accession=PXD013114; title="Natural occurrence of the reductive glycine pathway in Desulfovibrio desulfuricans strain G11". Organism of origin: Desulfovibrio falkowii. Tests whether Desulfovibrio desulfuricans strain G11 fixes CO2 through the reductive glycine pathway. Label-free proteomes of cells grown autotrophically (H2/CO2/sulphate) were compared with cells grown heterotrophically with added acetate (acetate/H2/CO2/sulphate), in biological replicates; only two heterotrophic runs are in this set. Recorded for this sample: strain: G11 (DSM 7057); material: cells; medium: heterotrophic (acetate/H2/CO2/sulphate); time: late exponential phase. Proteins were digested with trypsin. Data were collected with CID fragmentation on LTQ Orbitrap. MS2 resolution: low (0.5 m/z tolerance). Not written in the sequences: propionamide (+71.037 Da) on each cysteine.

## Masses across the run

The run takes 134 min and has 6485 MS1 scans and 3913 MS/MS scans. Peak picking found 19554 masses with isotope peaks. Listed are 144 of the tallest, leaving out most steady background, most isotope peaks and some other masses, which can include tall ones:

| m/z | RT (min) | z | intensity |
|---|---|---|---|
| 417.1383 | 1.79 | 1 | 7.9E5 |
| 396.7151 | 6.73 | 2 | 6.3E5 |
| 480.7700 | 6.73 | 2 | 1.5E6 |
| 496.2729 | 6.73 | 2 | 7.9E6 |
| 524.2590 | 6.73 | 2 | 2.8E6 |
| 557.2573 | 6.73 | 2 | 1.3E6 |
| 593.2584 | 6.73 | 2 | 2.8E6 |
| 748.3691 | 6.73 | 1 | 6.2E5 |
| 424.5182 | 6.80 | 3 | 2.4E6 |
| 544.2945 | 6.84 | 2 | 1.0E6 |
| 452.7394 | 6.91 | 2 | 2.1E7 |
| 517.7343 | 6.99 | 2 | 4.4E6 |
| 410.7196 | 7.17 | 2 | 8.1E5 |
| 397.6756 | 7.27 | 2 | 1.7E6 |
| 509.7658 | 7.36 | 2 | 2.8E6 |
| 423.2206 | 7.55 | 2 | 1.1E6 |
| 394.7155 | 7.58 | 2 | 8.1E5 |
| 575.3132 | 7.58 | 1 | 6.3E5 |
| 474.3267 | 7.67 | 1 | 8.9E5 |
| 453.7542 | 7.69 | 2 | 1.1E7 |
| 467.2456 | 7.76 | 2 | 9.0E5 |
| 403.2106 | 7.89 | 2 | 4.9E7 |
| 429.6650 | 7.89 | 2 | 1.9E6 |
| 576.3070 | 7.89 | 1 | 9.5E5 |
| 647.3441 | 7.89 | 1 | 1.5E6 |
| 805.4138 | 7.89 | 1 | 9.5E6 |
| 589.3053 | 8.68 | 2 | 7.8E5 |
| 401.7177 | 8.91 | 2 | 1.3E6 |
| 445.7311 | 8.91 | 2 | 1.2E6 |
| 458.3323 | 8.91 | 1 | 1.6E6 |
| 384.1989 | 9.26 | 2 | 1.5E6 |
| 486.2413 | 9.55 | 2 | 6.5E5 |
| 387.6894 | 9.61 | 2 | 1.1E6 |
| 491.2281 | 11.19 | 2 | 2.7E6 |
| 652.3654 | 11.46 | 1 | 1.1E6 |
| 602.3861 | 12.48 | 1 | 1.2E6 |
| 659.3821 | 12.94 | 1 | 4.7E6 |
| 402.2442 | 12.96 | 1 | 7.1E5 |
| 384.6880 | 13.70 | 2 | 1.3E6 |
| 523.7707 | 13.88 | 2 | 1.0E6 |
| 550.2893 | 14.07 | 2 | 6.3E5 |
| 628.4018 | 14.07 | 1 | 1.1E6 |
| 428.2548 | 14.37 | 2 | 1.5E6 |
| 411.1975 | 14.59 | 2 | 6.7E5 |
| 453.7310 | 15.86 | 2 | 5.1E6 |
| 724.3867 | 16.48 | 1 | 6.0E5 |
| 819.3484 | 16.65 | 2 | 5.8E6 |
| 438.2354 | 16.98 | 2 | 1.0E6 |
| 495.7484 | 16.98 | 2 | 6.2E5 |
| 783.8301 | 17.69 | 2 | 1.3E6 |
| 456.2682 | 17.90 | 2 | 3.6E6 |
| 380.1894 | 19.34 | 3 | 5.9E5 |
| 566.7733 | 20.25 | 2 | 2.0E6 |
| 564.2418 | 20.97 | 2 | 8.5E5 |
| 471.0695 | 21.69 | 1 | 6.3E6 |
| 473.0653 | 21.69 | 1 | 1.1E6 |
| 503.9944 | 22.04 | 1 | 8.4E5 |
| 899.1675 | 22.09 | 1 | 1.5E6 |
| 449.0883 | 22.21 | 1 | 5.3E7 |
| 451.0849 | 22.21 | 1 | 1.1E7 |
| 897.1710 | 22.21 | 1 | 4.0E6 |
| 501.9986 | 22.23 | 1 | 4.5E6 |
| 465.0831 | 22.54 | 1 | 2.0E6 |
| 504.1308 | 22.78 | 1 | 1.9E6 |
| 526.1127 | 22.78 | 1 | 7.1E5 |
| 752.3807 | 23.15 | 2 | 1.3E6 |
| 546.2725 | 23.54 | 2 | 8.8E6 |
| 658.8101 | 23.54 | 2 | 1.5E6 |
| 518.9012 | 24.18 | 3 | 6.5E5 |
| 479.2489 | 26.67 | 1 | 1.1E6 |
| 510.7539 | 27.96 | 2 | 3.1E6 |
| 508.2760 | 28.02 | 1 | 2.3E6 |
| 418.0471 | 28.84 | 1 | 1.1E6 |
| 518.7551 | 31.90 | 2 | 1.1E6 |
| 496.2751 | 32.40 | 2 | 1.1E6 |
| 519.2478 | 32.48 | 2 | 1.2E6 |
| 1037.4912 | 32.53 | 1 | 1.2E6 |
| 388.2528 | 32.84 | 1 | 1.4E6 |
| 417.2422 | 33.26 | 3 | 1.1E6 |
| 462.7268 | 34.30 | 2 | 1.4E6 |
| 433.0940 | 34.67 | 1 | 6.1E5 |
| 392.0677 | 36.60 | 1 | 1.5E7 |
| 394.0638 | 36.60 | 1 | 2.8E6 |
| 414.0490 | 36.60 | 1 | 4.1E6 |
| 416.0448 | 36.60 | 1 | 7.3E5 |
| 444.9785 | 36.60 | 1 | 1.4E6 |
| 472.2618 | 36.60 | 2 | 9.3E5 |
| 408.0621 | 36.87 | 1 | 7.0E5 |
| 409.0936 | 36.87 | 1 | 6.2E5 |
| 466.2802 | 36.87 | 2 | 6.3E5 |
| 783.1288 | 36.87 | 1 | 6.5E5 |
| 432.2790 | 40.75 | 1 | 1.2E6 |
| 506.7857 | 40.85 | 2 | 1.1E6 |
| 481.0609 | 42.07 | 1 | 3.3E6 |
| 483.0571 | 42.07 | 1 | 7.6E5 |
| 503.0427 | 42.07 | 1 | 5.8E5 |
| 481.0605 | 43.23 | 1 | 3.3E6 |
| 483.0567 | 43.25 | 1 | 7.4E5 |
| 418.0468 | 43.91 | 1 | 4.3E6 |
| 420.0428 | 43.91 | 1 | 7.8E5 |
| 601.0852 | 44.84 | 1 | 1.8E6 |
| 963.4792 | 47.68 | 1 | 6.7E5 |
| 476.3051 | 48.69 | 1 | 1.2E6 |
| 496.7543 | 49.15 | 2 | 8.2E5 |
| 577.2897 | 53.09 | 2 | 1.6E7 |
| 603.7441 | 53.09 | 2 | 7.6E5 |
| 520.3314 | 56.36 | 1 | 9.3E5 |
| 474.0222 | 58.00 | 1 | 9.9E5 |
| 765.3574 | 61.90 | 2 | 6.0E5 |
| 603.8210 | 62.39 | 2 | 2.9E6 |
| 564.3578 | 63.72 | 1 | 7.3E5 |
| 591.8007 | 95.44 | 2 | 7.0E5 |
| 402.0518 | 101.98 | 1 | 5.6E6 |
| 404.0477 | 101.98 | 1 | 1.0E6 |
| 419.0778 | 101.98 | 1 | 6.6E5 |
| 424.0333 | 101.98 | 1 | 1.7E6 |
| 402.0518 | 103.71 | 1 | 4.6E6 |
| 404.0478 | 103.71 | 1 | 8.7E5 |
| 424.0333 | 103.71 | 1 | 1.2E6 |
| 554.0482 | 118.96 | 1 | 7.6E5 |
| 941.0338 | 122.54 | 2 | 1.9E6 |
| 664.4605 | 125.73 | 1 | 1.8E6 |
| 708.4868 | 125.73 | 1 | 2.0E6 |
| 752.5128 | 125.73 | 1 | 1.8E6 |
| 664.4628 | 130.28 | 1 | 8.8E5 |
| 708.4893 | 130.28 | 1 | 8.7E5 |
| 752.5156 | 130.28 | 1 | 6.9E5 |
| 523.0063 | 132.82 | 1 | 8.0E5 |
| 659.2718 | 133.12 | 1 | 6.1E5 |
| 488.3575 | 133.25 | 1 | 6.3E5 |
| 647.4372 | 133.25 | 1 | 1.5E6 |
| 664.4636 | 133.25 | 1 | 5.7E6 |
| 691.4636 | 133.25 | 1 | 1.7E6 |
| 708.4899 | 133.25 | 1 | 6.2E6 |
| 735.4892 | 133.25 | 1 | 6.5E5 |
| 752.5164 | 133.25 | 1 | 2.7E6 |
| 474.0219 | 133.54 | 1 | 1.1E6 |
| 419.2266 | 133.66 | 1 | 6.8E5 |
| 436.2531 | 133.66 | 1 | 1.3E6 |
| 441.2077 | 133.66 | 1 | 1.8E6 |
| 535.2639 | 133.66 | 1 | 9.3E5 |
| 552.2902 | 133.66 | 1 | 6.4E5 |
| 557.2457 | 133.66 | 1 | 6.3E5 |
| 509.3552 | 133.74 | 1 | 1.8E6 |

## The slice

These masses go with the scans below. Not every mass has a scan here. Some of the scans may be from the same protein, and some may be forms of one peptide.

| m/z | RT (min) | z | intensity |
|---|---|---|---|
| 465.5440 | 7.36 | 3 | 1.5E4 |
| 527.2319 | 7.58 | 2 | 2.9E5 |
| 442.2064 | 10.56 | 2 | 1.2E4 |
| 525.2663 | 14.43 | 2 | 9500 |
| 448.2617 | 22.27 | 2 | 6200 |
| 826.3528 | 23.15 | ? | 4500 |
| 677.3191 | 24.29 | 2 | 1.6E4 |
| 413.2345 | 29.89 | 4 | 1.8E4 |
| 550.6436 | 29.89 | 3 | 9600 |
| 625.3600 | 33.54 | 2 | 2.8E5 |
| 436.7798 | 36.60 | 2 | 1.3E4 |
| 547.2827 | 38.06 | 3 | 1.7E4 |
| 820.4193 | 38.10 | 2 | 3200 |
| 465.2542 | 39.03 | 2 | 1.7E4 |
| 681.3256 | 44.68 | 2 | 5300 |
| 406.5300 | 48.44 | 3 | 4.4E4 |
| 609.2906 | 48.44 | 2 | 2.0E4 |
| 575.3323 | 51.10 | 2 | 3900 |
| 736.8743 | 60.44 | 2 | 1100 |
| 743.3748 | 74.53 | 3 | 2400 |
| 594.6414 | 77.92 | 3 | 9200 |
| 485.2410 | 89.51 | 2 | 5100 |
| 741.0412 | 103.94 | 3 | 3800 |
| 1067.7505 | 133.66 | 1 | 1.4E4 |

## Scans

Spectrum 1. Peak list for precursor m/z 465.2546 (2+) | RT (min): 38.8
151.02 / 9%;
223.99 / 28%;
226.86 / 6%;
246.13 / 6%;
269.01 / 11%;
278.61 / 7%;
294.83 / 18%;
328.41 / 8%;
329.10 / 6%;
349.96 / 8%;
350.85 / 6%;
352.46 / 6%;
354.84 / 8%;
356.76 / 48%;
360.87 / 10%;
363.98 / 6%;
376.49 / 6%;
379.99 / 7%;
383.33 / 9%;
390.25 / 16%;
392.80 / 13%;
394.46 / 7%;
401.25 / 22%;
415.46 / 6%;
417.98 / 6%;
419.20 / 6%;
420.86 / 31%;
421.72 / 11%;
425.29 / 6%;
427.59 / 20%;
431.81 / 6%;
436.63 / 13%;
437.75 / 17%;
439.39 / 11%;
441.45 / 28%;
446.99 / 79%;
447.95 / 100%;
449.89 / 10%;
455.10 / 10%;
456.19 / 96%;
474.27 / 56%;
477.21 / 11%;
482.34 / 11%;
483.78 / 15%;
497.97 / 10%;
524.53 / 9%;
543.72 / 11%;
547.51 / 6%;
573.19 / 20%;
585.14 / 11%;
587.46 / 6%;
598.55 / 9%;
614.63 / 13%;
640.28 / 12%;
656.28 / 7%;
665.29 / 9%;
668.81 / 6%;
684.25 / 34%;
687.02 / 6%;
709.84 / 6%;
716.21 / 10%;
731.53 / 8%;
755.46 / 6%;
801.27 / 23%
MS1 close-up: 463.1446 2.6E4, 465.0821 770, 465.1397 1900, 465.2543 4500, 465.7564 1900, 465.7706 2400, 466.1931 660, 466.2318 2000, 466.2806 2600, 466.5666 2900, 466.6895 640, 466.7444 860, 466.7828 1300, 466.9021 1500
Annotated peaks: y2+ = 246.13; y4+ = 474.27; y5+ = 573.19; y7+ = 801.27; y7++ = 401.25; y8++ = 436.63; b6+ = 585.14; b7+ = 684.25; b8+ = 755.46; a4+ = 329.10; a7+ = 656.28
Proposed sequence: GADLVEVAR 90%

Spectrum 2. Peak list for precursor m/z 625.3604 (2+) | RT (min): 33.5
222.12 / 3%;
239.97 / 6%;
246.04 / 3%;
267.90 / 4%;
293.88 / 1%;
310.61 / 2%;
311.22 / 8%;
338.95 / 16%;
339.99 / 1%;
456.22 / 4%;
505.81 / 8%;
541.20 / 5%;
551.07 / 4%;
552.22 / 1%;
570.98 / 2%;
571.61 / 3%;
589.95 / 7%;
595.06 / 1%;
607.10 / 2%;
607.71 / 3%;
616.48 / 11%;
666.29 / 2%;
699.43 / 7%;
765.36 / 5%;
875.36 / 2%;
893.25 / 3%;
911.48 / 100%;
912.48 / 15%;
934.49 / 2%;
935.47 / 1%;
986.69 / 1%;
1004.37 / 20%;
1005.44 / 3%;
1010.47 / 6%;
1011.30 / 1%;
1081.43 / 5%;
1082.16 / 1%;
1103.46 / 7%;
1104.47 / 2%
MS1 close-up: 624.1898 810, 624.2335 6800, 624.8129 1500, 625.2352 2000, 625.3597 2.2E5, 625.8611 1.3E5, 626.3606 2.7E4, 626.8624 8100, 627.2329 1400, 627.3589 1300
Annotated peaks: y2+ = 246.04; y5+ = 570.98; y6+ = 699.43; y8+ = 911.48; y9+ = 1010.47; y9++ = 505.81; y10+ = 1081.43; y10++ = 541.20; y11++ = 589.95; b3+ = 239.97; b4+ = 338.95; b6+ = 551.07; b9+ = 875.36; b10+ = 1004.37; b11+ = 1103.46; y8-H2O+ = 893.25; b3-H2O+ = 222.12; a4+ = 311.22; p-H2O++ = 616.48; b6+ isotope = 552.22; y8+ isotope = 912.48; b10+ isotope = 1005.44; y9+ isotope = 1011.30; b11+ isotope = 1104.47
Proposed sequence: APAVPDKPVEVK 99%

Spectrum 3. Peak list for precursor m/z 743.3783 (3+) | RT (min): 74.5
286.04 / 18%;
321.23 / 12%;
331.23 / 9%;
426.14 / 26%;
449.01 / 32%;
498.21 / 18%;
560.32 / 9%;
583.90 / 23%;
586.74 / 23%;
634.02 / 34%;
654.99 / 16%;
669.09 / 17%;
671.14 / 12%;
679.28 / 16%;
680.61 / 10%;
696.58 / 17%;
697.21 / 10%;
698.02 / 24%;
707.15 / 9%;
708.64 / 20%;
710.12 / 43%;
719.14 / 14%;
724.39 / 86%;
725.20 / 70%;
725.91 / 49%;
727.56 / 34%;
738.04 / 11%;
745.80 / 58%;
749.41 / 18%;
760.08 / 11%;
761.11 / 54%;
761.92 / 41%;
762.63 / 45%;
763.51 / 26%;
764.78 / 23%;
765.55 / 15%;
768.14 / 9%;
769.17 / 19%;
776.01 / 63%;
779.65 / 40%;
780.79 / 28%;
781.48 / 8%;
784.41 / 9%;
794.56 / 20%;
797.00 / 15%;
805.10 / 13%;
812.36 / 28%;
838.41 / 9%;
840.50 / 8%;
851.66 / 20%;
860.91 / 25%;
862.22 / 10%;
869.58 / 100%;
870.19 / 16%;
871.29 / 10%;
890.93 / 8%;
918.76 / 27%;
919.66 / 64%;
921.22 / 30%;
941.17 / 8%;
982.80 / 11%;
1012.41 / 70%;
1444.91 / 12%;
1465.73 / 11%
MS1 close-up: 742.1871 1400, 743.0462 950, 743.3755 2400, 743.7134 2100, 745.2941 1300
Annotated peaks: y3+ = 331.23; y9++ = 449.01; y13++ = 669.09; y16++ = 812.36; y17++ = 869.58; y20++ = 1012.41; y21+++ = 724.39; b15++ = 764.78; y8-H2O+ = 781.48; y5-NH3+ or y10++ = 498.21
Proposed sequence: GM[Oxidation]DAVDTGQPIMVPVGKPSVGR isolated at M+1 80% / GM[Oxidation]DAVDTGQ[Deamidated]PIMVPVGKPSVGR 10%
Either deamidation, or the instrument picked a heavier isotope.

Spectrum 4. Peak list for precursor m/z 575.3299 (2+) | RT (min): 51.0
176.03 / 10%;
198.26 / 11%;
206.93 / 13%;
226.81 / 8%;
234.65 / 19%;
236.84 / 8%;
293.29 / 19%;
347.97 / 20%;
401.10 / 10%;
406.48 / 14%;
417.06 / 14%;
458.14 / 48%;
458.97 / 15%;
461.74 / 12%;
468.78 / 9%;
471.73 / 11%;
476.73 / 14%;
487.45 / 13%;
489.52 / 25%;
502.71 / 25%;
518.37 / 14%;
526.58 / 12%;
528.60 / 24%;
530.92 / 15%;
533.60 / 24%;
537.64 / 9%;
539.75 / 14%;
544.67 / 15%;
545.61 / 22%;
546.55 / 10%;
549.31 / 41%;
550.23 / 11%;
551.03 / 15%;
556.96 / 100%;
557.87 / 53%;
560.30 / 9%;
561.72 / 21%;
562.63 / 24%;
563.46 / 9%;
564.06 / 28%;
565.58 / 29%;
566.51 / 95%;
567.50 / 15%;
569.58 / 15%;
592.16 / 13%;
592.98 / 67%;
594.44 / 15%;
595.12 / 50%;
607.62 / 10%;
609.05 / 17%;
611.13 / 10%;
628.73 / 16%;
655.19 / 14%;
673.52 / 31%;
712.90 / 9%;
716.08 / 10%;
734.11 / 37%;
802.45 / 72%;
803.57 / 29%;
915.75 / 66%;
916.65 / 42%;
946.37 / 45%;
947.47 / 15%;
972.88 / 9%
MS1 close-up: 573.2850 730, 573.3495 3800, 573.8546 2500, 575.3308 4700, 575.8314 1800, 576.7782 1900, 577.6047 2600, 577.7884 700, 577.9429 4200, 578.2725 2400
Annotated peaks: y6+ = 673.52; y7+ = 802.45; y8+ = 915.75; y8++ = 458.14; y9++ = 539.75; b3+ = 347.97; b6+ = 734.11; b8+ = 946.37; a2+ = 206.93; p-H2O++ = 566.51; y7+ isotope = 803.57; y8+ isotope = 916.65; b8+ isotope = 947.47
Proposed sequence: AYIEKELVGK 99%

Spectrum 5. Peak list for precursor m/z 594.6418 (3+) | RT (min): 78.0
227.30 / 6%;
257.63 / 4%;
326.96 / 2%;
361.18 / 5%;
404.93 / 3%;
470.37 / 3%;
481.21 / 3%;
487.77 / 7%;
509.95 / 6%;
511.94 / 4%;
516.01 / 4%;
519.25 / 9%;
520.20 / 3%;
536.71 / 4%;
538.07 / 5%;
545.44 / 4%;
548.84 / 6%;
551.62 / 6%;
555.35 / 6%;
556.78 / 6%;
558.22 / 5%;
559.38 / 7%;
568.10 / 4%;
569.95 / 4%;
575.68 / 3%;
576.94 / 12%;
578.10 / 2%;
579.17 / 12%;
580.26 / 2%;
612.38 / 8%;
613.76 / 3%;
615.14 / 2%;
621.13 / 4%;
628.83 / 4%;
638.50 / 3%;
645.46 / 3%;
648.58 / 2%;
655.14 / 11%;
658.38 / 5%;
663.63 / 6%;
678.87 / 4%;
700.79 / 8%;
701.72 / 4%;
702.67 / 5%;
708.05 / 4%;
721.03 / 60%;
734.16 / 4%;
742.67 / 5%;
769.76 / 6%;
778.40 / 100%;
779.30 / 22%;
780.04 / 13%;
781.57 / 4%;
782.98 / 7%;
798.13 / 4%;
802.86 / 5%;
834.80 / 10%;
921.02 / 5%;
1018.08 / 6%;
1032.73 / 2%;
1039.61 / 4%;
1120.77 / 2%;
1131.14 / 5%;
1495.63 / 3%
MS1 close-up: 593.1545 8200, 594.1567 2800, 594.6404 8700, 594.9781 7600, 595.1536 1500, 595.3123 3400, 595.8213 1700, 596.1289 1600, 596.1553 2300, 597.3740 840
Annotated peaks: y5+ = 579.17; y8++ = 487.77; y13++ = 721.03; y14++ = 778.40; y14+++ = 519.25; y15++ = 834.80; b2+ = 227.30; y5+ isotope = 580.26
Proposed sequence: ILDPNVVGEEHYAVAR 90%

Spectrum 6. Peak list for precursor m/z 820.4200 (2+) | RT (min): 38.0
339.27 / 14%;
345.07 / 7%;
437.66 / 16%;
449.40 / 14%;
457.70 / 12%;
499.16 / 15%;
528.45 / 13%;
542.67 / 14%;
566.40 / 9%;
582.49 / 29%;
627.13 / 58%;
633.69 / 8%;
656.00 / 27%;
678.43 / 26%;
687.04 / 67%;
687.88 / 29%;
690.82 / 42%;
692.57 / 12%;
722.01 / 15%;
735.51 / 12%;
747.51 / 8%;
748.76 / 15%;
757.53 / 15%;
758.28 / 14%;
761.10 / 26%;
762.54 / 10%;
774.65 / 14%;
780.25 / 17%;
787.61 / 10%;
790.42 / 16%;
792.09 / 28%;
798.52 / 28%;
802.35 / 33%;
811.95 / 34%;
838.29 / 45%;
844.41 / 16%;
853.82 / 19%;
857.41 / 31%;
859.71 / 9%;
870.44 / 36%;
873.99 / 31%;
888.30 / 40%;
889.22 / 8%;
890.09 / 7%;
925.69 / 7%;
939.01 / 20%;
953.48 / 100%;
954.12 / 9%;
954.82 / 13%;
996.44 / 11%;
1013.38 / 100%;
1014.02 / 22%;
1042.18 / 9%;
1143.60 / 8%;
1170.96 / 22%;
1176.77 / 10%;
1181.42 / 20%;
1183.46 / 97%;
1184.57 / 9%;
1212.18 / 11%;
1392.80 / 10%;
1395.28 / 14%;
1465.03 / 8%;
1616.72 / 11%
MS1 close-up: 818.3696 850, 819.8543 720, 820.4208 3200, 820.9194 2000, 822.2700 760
Annotated peaks: y6+ = 687.04; y7+ = 802.35; y9+ = 1013.38; y11+ = 1183.46; b6+ = 528.45; b7+ = 627.13; b9+ = 838.29; b10+ = 953.48; b13++ = 633.69; y9-NH3+ = 996.44; y6+ isotope = 687.88; y11+ isotope = 1184.57
Proposed sequence: KGSAIAVPNDPTNEAR 90%

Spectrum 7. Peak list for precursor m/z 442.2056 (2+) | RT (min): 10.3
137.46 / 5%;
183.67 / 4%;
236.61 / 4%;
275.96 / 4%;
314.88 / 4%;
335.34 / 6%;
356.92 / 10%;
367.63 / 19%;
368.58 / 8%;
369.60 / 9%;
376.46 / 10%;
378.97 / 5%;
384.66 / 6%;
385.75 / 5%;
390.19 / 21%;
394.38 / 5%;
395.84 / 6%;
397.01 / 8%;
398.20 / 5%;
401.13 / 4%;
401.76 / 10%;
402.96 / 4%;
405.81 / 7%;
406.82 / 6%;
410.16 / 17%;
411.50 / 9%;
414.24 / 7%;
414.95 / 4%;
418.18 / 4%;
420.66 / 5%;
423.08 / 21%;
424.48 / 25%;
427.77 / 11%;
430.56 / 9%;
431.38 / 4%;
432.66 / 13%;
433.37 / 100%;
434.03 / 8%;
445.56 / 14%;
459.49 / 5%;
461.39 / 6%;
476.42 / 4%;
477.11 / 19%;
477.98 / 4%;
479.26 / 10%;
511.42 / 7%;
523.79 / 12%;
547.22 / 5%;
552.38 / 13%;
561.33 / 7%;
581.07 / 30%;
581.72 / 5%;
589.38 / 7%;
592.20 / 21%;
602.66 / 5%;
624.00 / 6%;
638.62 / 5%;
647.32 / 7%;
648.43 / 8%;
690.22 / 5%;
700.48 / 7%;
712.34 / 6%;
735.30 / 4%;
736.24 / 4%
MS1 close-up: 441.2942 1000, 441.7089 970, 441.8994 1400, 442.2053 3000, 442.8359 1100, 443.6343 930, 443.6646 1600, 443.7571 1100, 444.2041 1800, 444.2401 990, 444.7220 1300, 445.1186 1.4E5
Annotated peaks: y3+ = 390.19; b3+ = 423.08; b5+ = 581.07; b4-NH3+ = 477.11; p-H2O++ = 433.37; b4-NH3+ isotope = 477.98
Proposed sequence: QMYASQR 40%

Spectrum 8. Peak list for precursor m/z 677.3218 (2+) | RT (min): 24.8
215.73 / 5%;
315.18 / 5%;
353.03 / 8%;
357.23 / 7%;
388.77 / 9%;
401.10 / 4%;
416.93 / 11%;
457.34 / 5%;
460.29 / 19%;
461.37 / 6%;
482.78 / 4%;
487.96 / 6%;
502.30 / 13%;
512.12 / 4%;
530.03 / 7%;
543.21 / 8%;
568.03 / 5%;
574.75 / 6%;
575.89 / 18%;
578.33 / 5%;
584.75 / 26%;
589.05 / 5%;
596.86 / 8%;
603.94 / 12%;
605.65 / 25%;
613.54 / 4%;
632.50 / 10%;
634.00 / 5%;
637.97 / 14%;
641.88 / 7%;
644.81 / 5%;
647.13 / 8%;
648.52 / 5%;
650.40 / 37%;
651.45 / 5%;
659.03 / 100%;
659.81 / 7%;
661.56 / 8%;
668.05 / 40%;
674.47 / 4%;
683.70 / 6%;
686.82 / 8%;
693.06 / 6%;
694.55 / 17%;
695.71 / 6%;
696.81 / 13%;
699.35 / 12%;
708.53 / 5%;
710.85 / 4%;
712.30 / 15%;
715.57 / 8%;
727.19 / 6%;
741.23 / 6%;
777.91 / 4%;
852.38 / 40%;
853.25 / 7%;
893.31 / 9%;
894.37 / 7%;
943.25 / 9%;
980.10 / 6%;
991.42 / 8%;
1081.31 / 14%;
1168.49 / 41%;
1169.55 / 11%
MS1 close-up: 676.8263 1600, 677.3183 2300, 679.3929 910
Annotated peaks: y4+ = 460.29; y7+ = 852.38; y9+ = 1081.31; y10+ = 1168.49; y10++ = 584.75; b8+ = 893.31; y10-H2O++ = 575.89; y11-H2O++ = 632.50; b9-NH3+ = 991.42; p-H2O++ = 668.05; y4+ isotope = 461.37; y7+ isotope = 853.25; y10+ isotope = 1169.55
Proposed sequence: ALSTQYNDDPTK isolated at M+1 99%

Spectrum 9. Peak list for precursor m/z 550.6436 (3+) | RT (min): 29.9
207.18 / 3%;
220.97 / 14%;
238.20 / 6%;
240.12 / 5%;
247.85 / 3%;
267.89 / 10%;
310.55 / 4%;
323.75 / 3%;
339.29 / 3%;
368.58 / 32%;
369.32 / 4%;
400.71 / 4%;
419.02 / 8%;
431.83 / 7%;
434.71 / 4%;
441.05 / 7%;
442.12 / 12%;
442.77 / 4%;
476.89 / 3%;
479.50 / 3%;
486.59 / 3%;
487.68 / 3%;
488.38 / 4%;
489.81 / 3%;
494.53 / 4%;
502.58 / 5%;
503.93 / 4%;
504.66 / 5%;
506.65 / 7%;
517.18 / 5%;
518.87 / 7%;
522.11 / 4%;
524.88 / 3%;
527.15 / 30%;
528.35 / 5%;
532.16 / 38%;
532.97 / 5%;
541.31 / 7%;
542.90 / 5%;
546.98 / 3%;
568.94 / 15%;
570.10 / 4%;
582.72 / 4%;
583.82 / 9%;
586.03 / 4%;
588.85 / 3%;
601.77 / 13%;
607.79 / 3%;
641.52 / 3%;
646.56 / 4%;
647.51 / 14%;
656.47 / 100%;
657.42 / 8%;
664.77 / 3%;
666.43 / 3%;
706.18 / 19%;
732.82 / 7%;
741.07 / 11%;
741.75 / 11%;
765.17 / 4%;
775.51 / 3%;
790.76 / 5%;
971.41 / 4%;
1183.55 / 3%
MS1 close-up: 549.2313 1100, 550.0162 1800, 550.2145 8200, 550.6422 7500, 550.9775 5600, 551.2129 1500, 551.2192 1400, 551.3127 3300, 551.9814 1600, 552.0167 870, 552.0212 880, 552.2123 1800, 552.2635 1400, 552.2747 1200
Against scan 2, this peptide measures about 400.20 Da heavier. The peaks in common include that scan's b3+ and b4+. Moved by the same mass, divided by the ion's charge: that scan's y2+ to 646.56 (y6+ here), y5+ to 971.41 (y9+ here), y9++ to 706.18 (y13++ here), y10++ to 741.75 (y14++ here).
Annotated peaks: y6+ = 646.56; y7+ = 775.51; y9+ = 971.41; y12++ = 656.47; y13++ = 706.18; y14++ = 741.75; y15+++ = 527.15; b3+ = 240.12; b4+ = 339.29; y12-H2O++ = 647.51
Proposed sequence: APAVPDKPVEVKGSQK 99%

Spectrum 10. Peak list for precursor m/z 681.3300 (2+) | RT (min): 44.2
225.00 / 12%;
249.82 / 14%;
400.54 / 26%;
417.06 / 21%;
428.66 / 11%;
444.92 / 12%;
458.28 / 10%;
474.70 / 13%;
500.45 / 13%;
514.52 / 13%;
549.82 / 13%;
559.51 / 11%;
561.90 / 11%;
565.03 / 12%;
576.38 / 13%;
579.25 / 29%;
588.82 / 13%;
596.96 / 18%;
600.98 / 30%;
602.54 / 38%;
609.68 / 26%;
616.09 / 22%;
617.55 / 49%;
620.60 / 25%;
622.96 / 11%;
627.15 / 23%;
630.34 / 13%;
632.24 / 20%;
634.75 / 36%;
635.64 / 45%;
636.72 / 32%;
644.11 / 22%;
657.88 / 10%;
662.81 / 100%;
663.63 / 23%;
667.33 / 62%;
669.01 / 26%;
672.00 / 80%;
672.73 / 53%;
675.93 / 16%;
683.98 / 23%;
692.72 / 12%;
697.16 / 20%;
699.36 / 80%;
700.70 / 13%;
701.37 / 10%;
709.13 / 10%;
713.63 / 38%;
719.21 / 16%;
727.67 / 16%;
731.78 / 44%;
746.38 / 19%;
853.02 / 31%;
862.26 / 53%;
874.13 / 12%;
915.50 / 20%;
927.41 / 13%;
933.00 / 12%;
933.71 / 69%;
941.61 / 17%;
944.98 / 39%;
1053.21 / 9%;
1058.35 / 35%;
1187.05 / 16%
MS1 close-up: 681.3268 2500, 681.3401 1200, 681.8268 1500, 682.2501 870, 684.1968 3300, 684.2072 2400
Annotated peaks: y3+ = 417.06; y8+ = 862.26; b6+ = 600.98; b9+ = 874.13; b11+ = 1058.35; b10-H2O+ = 927.41; p-H2O++ = 672.00
Proposed sequence: GEELATSDAALER 99%

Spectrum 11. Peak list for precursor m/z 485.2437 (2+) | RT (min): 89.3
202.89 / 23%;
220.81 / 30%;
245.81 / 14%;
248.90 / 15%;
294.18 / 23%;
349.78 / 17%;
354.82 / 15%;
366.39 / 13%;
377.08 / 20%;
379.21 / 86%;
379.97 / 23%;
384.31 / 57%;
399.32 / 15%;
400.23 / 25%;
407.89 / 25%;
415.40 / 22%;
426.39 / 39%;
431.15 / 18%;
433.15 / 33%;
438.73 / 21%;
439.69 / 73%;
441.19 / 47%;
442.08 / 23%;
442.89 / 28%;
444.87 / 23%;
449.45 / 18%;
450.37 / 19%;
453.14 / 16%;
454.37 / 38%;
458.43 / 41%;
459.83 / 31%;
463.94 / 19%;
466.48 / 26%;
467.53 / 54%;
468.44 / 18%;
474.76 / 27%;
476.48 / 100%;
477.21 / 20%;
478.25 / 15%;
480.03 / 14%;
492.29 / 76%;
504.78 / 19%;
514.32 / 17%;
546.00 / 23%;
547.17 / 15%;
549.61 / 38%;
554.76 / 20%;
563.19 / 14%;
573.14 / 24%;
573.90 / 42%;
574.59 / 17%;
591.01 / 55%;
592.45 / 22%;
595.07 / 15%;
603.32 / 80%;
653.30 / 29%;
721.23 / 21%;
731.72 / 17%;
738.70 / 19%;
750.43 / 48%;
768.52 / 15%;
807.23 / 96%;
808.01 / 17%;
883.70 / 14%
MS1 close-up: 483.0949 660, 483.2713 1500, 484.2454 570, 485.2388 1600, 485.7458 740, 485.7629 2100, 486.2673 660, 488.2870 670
Annotated peaks: y3+ = 379.21; y4+ = 492.29; y6++ = 384.31; b2+ = 202.89; b6-NH3+ = 721.23; p-H2O++ = 476.48
Proposed sequence: SDFQIFGR 98%

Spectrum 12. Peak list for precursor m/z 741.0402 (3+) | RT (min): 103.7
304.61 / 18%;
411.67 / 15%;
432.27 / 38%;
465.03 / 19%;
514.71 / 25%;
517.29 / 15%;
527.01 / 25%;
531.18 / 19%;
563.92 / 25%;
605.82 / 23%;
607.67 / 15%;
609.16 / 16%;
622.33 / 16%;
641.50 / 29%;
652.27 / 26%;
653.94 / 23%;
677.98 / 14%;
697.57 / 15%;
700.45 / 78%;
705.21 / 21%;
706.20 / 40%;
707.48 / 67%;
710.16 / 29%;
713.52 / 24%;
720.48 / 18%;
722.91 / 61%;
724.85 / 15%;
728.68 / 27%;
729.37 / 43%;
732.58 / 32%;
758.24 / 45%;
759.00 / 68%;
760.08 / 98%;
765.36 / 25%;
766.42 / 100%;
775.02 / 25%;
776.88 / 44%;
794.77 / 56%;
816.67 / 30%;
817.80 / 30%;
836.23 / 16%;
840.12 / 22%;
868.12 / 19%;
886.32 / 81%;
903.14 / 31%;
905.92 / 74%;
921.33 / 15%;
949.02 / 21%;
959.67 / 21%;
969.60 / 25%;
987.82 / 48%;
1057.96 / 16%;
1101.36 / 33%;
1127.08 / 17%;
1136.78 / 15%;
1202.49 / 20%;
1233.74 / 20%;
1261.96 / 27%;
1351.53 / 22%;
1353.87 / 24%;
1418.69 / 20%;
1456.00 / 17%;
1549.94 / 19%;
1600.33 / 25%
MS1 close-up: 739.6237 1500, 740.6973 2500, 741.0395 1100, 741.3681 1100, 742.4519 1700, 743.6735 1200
Annotated peaks: y3+ = 432.27; y14++ = 758.24; y16++ = 868.12; b7+ = 706.20; b12+ = 1202.49; b13++ = 652.27; b14+ = 1418.69; b14++ = 710.16; b15++ = 766.42; b16++ = 794.77
Proposed sequence: MPSAVGYQPTLGTDLGSLQER isolated at M+1 60%

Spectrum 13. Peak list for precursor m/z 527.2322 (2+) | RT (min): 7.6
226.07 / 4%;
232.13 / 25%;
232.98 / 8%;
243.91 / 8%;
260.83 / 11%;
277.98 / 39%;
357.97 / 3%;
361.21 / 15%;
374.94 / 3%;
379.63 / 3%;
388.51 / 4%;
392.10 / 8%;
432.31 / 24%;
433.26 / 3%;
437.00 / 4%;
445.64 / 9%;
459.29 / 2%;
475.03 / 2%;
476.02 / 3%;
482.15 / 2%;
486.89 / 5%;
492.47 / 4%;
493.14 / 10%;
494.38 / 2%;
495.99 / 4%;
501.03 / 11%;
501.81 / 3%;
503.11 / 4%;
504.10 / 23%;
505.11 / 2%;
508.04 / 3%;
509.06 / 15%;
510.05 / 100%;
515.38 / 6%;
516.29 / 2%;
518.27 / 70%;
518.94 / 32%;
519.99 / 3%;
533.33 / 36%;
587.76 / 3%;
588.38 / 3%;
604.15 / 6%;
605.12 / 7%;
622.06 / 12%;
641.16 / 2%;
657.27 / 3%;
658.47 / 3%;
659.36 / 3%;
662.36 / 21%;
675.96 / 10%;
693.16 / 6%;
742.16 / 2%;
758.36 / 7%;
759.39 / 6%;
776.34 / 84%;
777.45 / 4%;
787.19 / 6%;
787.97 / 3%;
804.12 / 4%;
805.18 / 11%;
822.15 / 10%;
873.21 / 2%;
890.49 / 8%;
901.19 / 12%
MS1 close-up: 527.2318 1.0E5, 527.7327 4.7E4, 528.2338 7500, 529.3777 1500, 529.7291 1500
Annotated peaks: y2+ = 232.13; y3+ = 361.21; y4+ = 432.31; y5+ = 533.33; y6+ = 662.36; y7+ = 776.34; y8+ = 890.49; y8++ = 445.64; b2+ = 277.98; b3+ = 392.10; b5+ = 622.06; b6+ = 693.16; b7+ = 822.15; y7-H2O+ = 758.36; b4-H2O+ = 503.11; b4-NH3+ = 504.10; b5-H2O+ = 604.15; b5-NH3+ = 605.12; b7-NH3+ = 805.18; a4+ = 493.14; p-H2O++ = 518.27; y4+ isotope = 433.26; b4-NH3+ isotope = 505.11; y7+ isotope = 777.45
Proposed sequence: YNNETAEGR 99%

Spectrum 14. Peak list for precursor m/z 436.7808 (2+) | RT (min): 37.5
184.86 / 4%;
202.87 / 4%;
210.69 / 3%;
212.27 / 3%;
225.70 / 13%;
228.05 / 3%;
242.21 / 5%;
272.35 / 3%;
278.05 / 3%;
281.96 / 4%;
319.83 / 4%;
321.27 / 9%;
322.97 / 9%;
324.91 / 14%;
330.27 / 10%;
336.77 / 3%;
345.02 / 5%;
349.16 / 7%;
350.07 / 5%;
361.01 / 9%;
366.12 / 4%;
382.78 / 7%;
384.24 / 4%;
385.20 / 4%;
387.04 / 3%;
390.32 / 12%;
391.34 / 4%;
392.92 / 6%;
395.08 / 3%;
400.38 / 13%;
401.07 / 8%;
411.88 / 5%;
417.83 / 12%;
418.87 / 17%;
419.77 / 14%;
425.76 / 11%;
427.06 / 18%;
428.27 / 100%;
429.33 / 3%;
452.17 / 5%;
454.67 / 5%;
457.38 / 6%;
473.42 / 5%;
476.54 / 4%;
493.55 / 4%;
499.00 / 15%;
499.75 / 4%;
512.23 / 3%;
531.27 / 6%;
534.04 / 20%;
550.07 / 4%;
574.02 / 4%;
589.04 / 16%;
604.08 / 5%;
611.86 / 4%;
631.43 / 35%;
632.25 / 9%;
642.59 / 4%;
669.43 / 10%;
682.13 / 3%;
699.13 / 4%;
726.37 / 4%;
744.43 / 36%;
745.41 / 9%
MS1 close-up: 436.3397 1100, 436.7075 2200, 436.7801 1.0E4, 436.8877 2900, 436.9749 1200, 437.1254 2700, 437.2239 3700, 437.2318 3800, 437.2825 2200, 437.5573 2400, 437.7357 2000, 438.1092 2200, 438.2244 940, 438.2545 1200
Annotated peaks: y4+ = 390.32; y7+ = 631.43; y8+ = 744.43; b2+ = 242.21; b7+ = 669.43; p-H2O++ = 428.27; y4+ isotope = 391.34; y7+ isotope = 632.25; y8+ isotope = 745.41
Proposed sequence: KLGLASVGK 85%

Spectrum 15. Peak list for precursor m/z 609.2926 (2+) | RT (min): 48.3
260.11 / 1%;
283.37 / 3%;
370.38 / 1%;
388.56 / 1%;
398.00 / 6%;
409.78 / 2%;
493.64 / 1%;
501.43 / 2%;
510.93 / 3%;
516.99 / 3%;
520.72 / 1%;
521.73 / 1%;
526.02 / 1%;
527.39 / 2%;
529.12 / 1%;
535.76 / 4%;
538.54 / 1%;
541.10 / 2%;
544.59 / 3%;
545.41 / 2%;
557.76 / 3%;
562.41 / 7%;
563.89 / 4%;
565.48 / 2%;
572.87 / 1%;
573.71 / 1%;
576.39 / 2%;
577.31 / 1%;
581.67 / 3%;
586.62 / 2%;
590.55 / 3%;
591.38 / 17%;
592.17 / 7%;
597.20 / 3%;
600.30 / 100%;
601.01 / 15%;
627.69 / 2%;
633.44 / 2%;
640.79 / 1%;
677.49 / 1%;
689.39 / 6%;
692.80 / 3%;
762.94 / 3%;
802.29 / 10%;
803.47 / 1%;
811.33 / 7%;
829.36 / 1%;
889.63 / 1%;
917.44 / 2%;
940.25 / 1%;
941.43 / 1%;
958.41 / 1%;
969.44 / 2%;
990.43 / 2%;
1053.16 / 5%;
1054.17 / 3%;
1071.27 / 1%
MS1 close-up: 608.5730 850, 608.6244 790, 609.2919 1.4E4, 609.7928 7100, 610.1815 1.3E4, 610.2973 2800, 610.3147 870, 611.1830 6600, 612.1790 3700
Annotated peaks: y5+ = 689.39; y6+ = 802.29; b4-H2O+ = 398.00; b7-H2O+ = 811.33; p-H2O++ = 600.30; y6+ isotope = 803.47
Proposed sequence: EGNDLYHELK 99%

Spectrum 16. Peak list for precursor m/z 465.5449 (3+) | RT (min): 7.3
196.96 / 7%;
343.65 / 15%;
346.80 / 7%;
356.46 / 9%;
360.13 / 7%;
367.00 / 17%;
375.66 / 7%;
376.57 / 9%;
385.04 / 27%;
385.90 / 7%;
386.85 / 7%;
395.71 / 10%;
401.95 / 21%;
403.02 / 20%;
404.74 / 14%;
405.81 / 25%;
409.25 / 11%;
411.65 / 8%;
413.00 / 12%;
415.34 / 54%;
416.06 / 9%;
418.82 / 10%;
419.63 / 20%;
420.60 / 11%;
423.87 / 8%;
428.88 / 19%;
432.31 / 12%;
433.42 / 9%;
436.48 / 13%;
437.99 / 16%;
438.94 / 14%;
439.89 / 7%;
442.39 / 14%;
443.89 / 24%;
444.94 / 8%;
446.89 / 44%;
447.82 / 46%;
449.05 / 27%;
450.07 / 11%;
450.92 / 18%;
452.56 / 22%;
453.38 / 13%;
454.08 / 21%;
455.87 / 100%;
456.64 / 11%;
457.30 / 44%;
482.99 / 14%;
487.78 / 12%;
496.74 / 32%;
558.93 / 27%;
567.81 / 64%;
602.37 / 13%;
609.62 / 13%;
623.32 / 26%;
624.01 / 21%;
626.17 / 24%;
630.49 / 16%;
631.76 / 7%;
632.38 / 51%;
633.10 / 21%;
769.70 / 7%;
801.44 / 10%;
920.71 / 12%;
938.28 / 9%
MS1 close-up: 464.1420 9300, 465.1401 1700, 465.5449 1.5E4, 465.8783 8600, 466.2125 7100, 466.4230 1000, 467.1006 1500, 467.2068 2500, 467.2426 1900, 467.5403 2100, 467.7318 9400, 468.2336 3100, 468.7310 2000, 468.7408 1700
Annotated peaks: y4+ = 360.13; y5+ = 457.30; y9++ = 454.08; y11++ = 567.81; y12++ = 632.38; b5+ = 626.17; b8+ = 938.28
Proposed sequence: MENNHPNTPAGGR 99%

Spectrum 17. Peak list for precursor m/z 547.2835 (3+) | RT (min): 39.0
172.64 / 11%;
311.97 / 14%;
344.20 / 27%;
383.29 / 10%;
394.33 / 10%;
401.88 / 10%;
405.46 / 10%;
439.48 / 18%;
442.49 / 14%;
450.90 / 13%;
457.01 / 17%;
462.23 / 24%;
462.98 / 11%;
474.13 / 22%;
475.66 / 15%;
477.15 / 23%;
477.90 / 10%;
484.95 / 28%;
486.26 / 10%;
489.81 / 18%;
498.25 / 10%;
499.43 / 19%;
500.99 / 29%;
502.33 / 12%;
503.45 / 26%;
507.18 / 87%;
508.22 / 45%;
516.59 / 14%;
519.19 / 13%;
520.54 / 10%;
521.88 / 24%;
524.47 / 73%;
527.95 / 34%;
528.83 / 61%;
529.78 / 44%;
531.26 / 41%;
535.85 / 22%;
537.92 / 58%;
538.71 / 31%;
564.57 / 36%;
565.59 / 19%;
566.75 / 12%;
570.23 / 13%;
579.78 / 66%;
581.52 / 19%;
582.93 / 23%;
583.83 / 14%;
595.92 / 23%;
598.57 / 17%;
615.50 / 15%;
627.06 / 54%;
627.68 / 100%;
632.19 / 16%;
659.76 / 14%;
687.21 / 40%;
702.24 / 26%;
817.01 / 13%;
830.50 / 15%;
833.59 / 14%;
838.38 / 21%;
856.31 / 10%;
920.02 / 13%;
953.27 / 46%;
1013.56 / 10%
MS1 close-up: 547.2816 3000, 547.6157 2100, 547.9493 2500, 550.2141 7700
The same neutral mass as scan 6, at another charge. The peaks in common include scan 6's b6+, b7+, b9+, b10+ and y6+.
Annotated peaks: y6+ = 687.21; y9++ = 507.18; b4++ = 172.64; b5+ = 457.01; b6+ = 527.95; b7+ = 627.06; b9+ = 838.38; b10+ = 953.27; b10++ = 477.15; y6++ or b4+ = 344.20
Proposed sequence: KGSAIAVPNDPTNEAR 90%

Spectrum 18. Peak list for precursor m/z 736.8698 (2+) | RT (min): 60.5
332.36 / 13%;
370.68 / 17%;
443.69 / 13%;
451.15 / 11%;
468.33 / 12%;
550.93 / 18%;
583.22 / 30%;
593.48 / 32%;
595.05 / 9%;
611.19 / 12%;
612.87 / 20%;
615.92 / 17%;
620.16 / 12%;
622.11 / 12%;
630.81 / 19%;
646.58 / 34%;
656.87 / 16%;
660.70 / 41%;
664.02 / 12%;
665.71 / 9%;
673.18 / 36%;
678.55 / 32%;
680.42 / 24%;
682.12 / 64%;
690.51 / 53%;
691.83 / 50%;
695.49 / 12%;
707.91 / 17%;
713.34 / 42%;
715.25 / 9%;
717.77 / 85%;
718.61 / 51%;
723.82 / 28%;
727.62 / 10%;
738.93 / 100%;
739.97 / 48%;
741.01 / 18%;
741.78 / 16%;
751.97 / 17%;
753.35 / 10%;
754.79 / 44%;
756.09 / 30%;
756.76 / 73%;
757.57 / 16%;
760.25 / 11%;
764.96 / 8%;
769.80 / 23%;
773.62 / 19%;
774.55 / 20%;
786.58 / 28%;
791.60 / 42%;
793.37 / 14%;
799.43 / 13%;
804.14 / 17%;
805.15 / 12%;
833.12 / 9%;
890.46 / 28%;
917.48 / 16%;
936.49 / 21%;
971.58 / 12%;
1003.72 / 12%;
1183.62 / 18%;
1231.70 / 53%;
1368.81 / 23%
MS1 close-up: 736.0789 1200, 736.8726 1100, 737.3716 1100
Annotated peaks: y6+ = 690.51; y7+ = 791.60; y8+ = 890.46; y9+ = 1003.72; b6+ = 583.22
Proposed sequence: DAAVILVTDGDNNR 90%

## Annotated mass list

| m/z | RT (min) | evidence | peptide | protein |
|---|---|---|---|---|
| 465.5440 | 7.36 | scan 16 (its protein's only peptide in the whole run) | MENNHPNTPAGGR | rsfS (rests on one peptide) |
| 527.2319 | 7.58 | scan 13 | YNNETAEGR | OmpA family protein (A0ABQ0E4T6) |
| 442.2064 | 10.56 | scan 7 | QMYASQR (only a guess) | OmpA family protein (A0ABQ0E4T6), if the peptide is right |
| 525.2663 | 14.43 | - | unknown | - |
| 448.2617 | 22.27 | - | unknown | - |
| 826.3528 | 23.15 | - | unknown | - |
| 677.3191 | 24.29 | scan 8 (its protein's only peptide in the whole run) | ALSTQYNDDPTK isolated at M+1 | fabF (rests on one peptide) |
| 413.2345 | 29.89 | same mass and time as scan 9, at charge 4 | APAVPDKPVEVKGSQK | Cytochrome c3 family protein (A0ABQ0E4Q9) |
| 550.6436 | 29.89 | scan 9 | APAVPDKPVEVKGSQK | Cytochrome c3 family protein (A0ABQ0E4Q9) |
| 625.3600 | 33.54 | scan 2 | APAVPDKPVEVK | Cytochrome c3 family protein (A0ABQ0E4Q9) |
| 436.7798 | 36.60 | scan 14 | KLGLASVGK | MetQ/NlpA family ABC transporter substrate-binding protein (A0ABQ0E6L2) |
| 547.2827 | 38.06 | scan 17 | KGSAIAVPNDPTNEAR | MetQ/NlpA family ABC transporter substrate-binding protein (A0ABQ0E6L2) |
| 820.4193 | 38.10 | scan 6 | KGSAIAVPNDPTNEAR | MetQ/NlpA family ABC transporter substrate-binding protein (A0ABQ0E6L2) |
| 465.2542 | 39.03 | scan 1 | GADLVEVAR | OmpA family protein (A0ABQ0E4T6) |
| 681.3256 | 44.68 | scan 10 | GEELATSDAALER | OmpA family protein (A0ABQ0E4T6) |
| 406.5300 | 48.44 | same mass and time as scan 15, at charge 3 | EGNDLYHELK | atpD |
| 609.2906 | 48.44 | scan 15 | EGNDLYHELK | atpD |
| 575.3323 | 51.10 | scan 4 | AYIEKELVGK | MetQ/NlpA family ABC transporter substrate-binding protein (A0ABQ0E6L2) |
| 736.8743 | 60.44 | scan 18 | DAAVILVTDGDNNR | OmpA family protein (A0ABQ0E4T6) |
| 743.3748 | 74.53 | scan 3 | GM[Oxidation]DAVDTGQPIMVPVGKPSVGR isolated at M+1 (uncertain) | atpD |
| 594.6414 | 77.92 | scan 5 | ILDPNVVGEEHYAVAR | atpD |
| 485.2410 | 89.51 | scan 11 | SDFQIFGR | OmpA family protein (A0ABQ0E4T6) |
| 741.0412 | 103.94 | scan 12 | MPSAVGYQPTLGTDLGSLQER isolated at M+1 (uncertain) | atpD, if the peptide is right |
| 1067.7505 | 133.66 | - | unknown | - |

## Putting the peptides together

- Scans 1, 10, 11, 13 and 18: 5 peptides of OmpA family protein (Defa_02150, A0ABQ0E4T6). These scans cover residues 108-115, 136-158, 199-211 and 312-320 of its 331 residues. Scan 7 may belong here too.
- Scans 2 and 9: 2 peptides of Cytochrome c3 family protein (Defa_01760, A0ABQ0E4Q9). These scans cover residues 22-37 of its 128 residues.
- Scans 3, 5 and 15: 3 peptides of ATP synthase subunit beta (atpD, A0ABQ0ECE4). These scans cover residues 72-93, 192-201 and 351-366 of its 473 residues. Scan 12 may belong here too.
- Scans 4, 6, 14 and 17: 3 peptides of MetQ/NlpA family ABC transporter substrate-binding protein (Defa_07750, A0ABQ0E6L2). These scans cover residues 90-98, 119-134 and 243-252 of its 258 residues.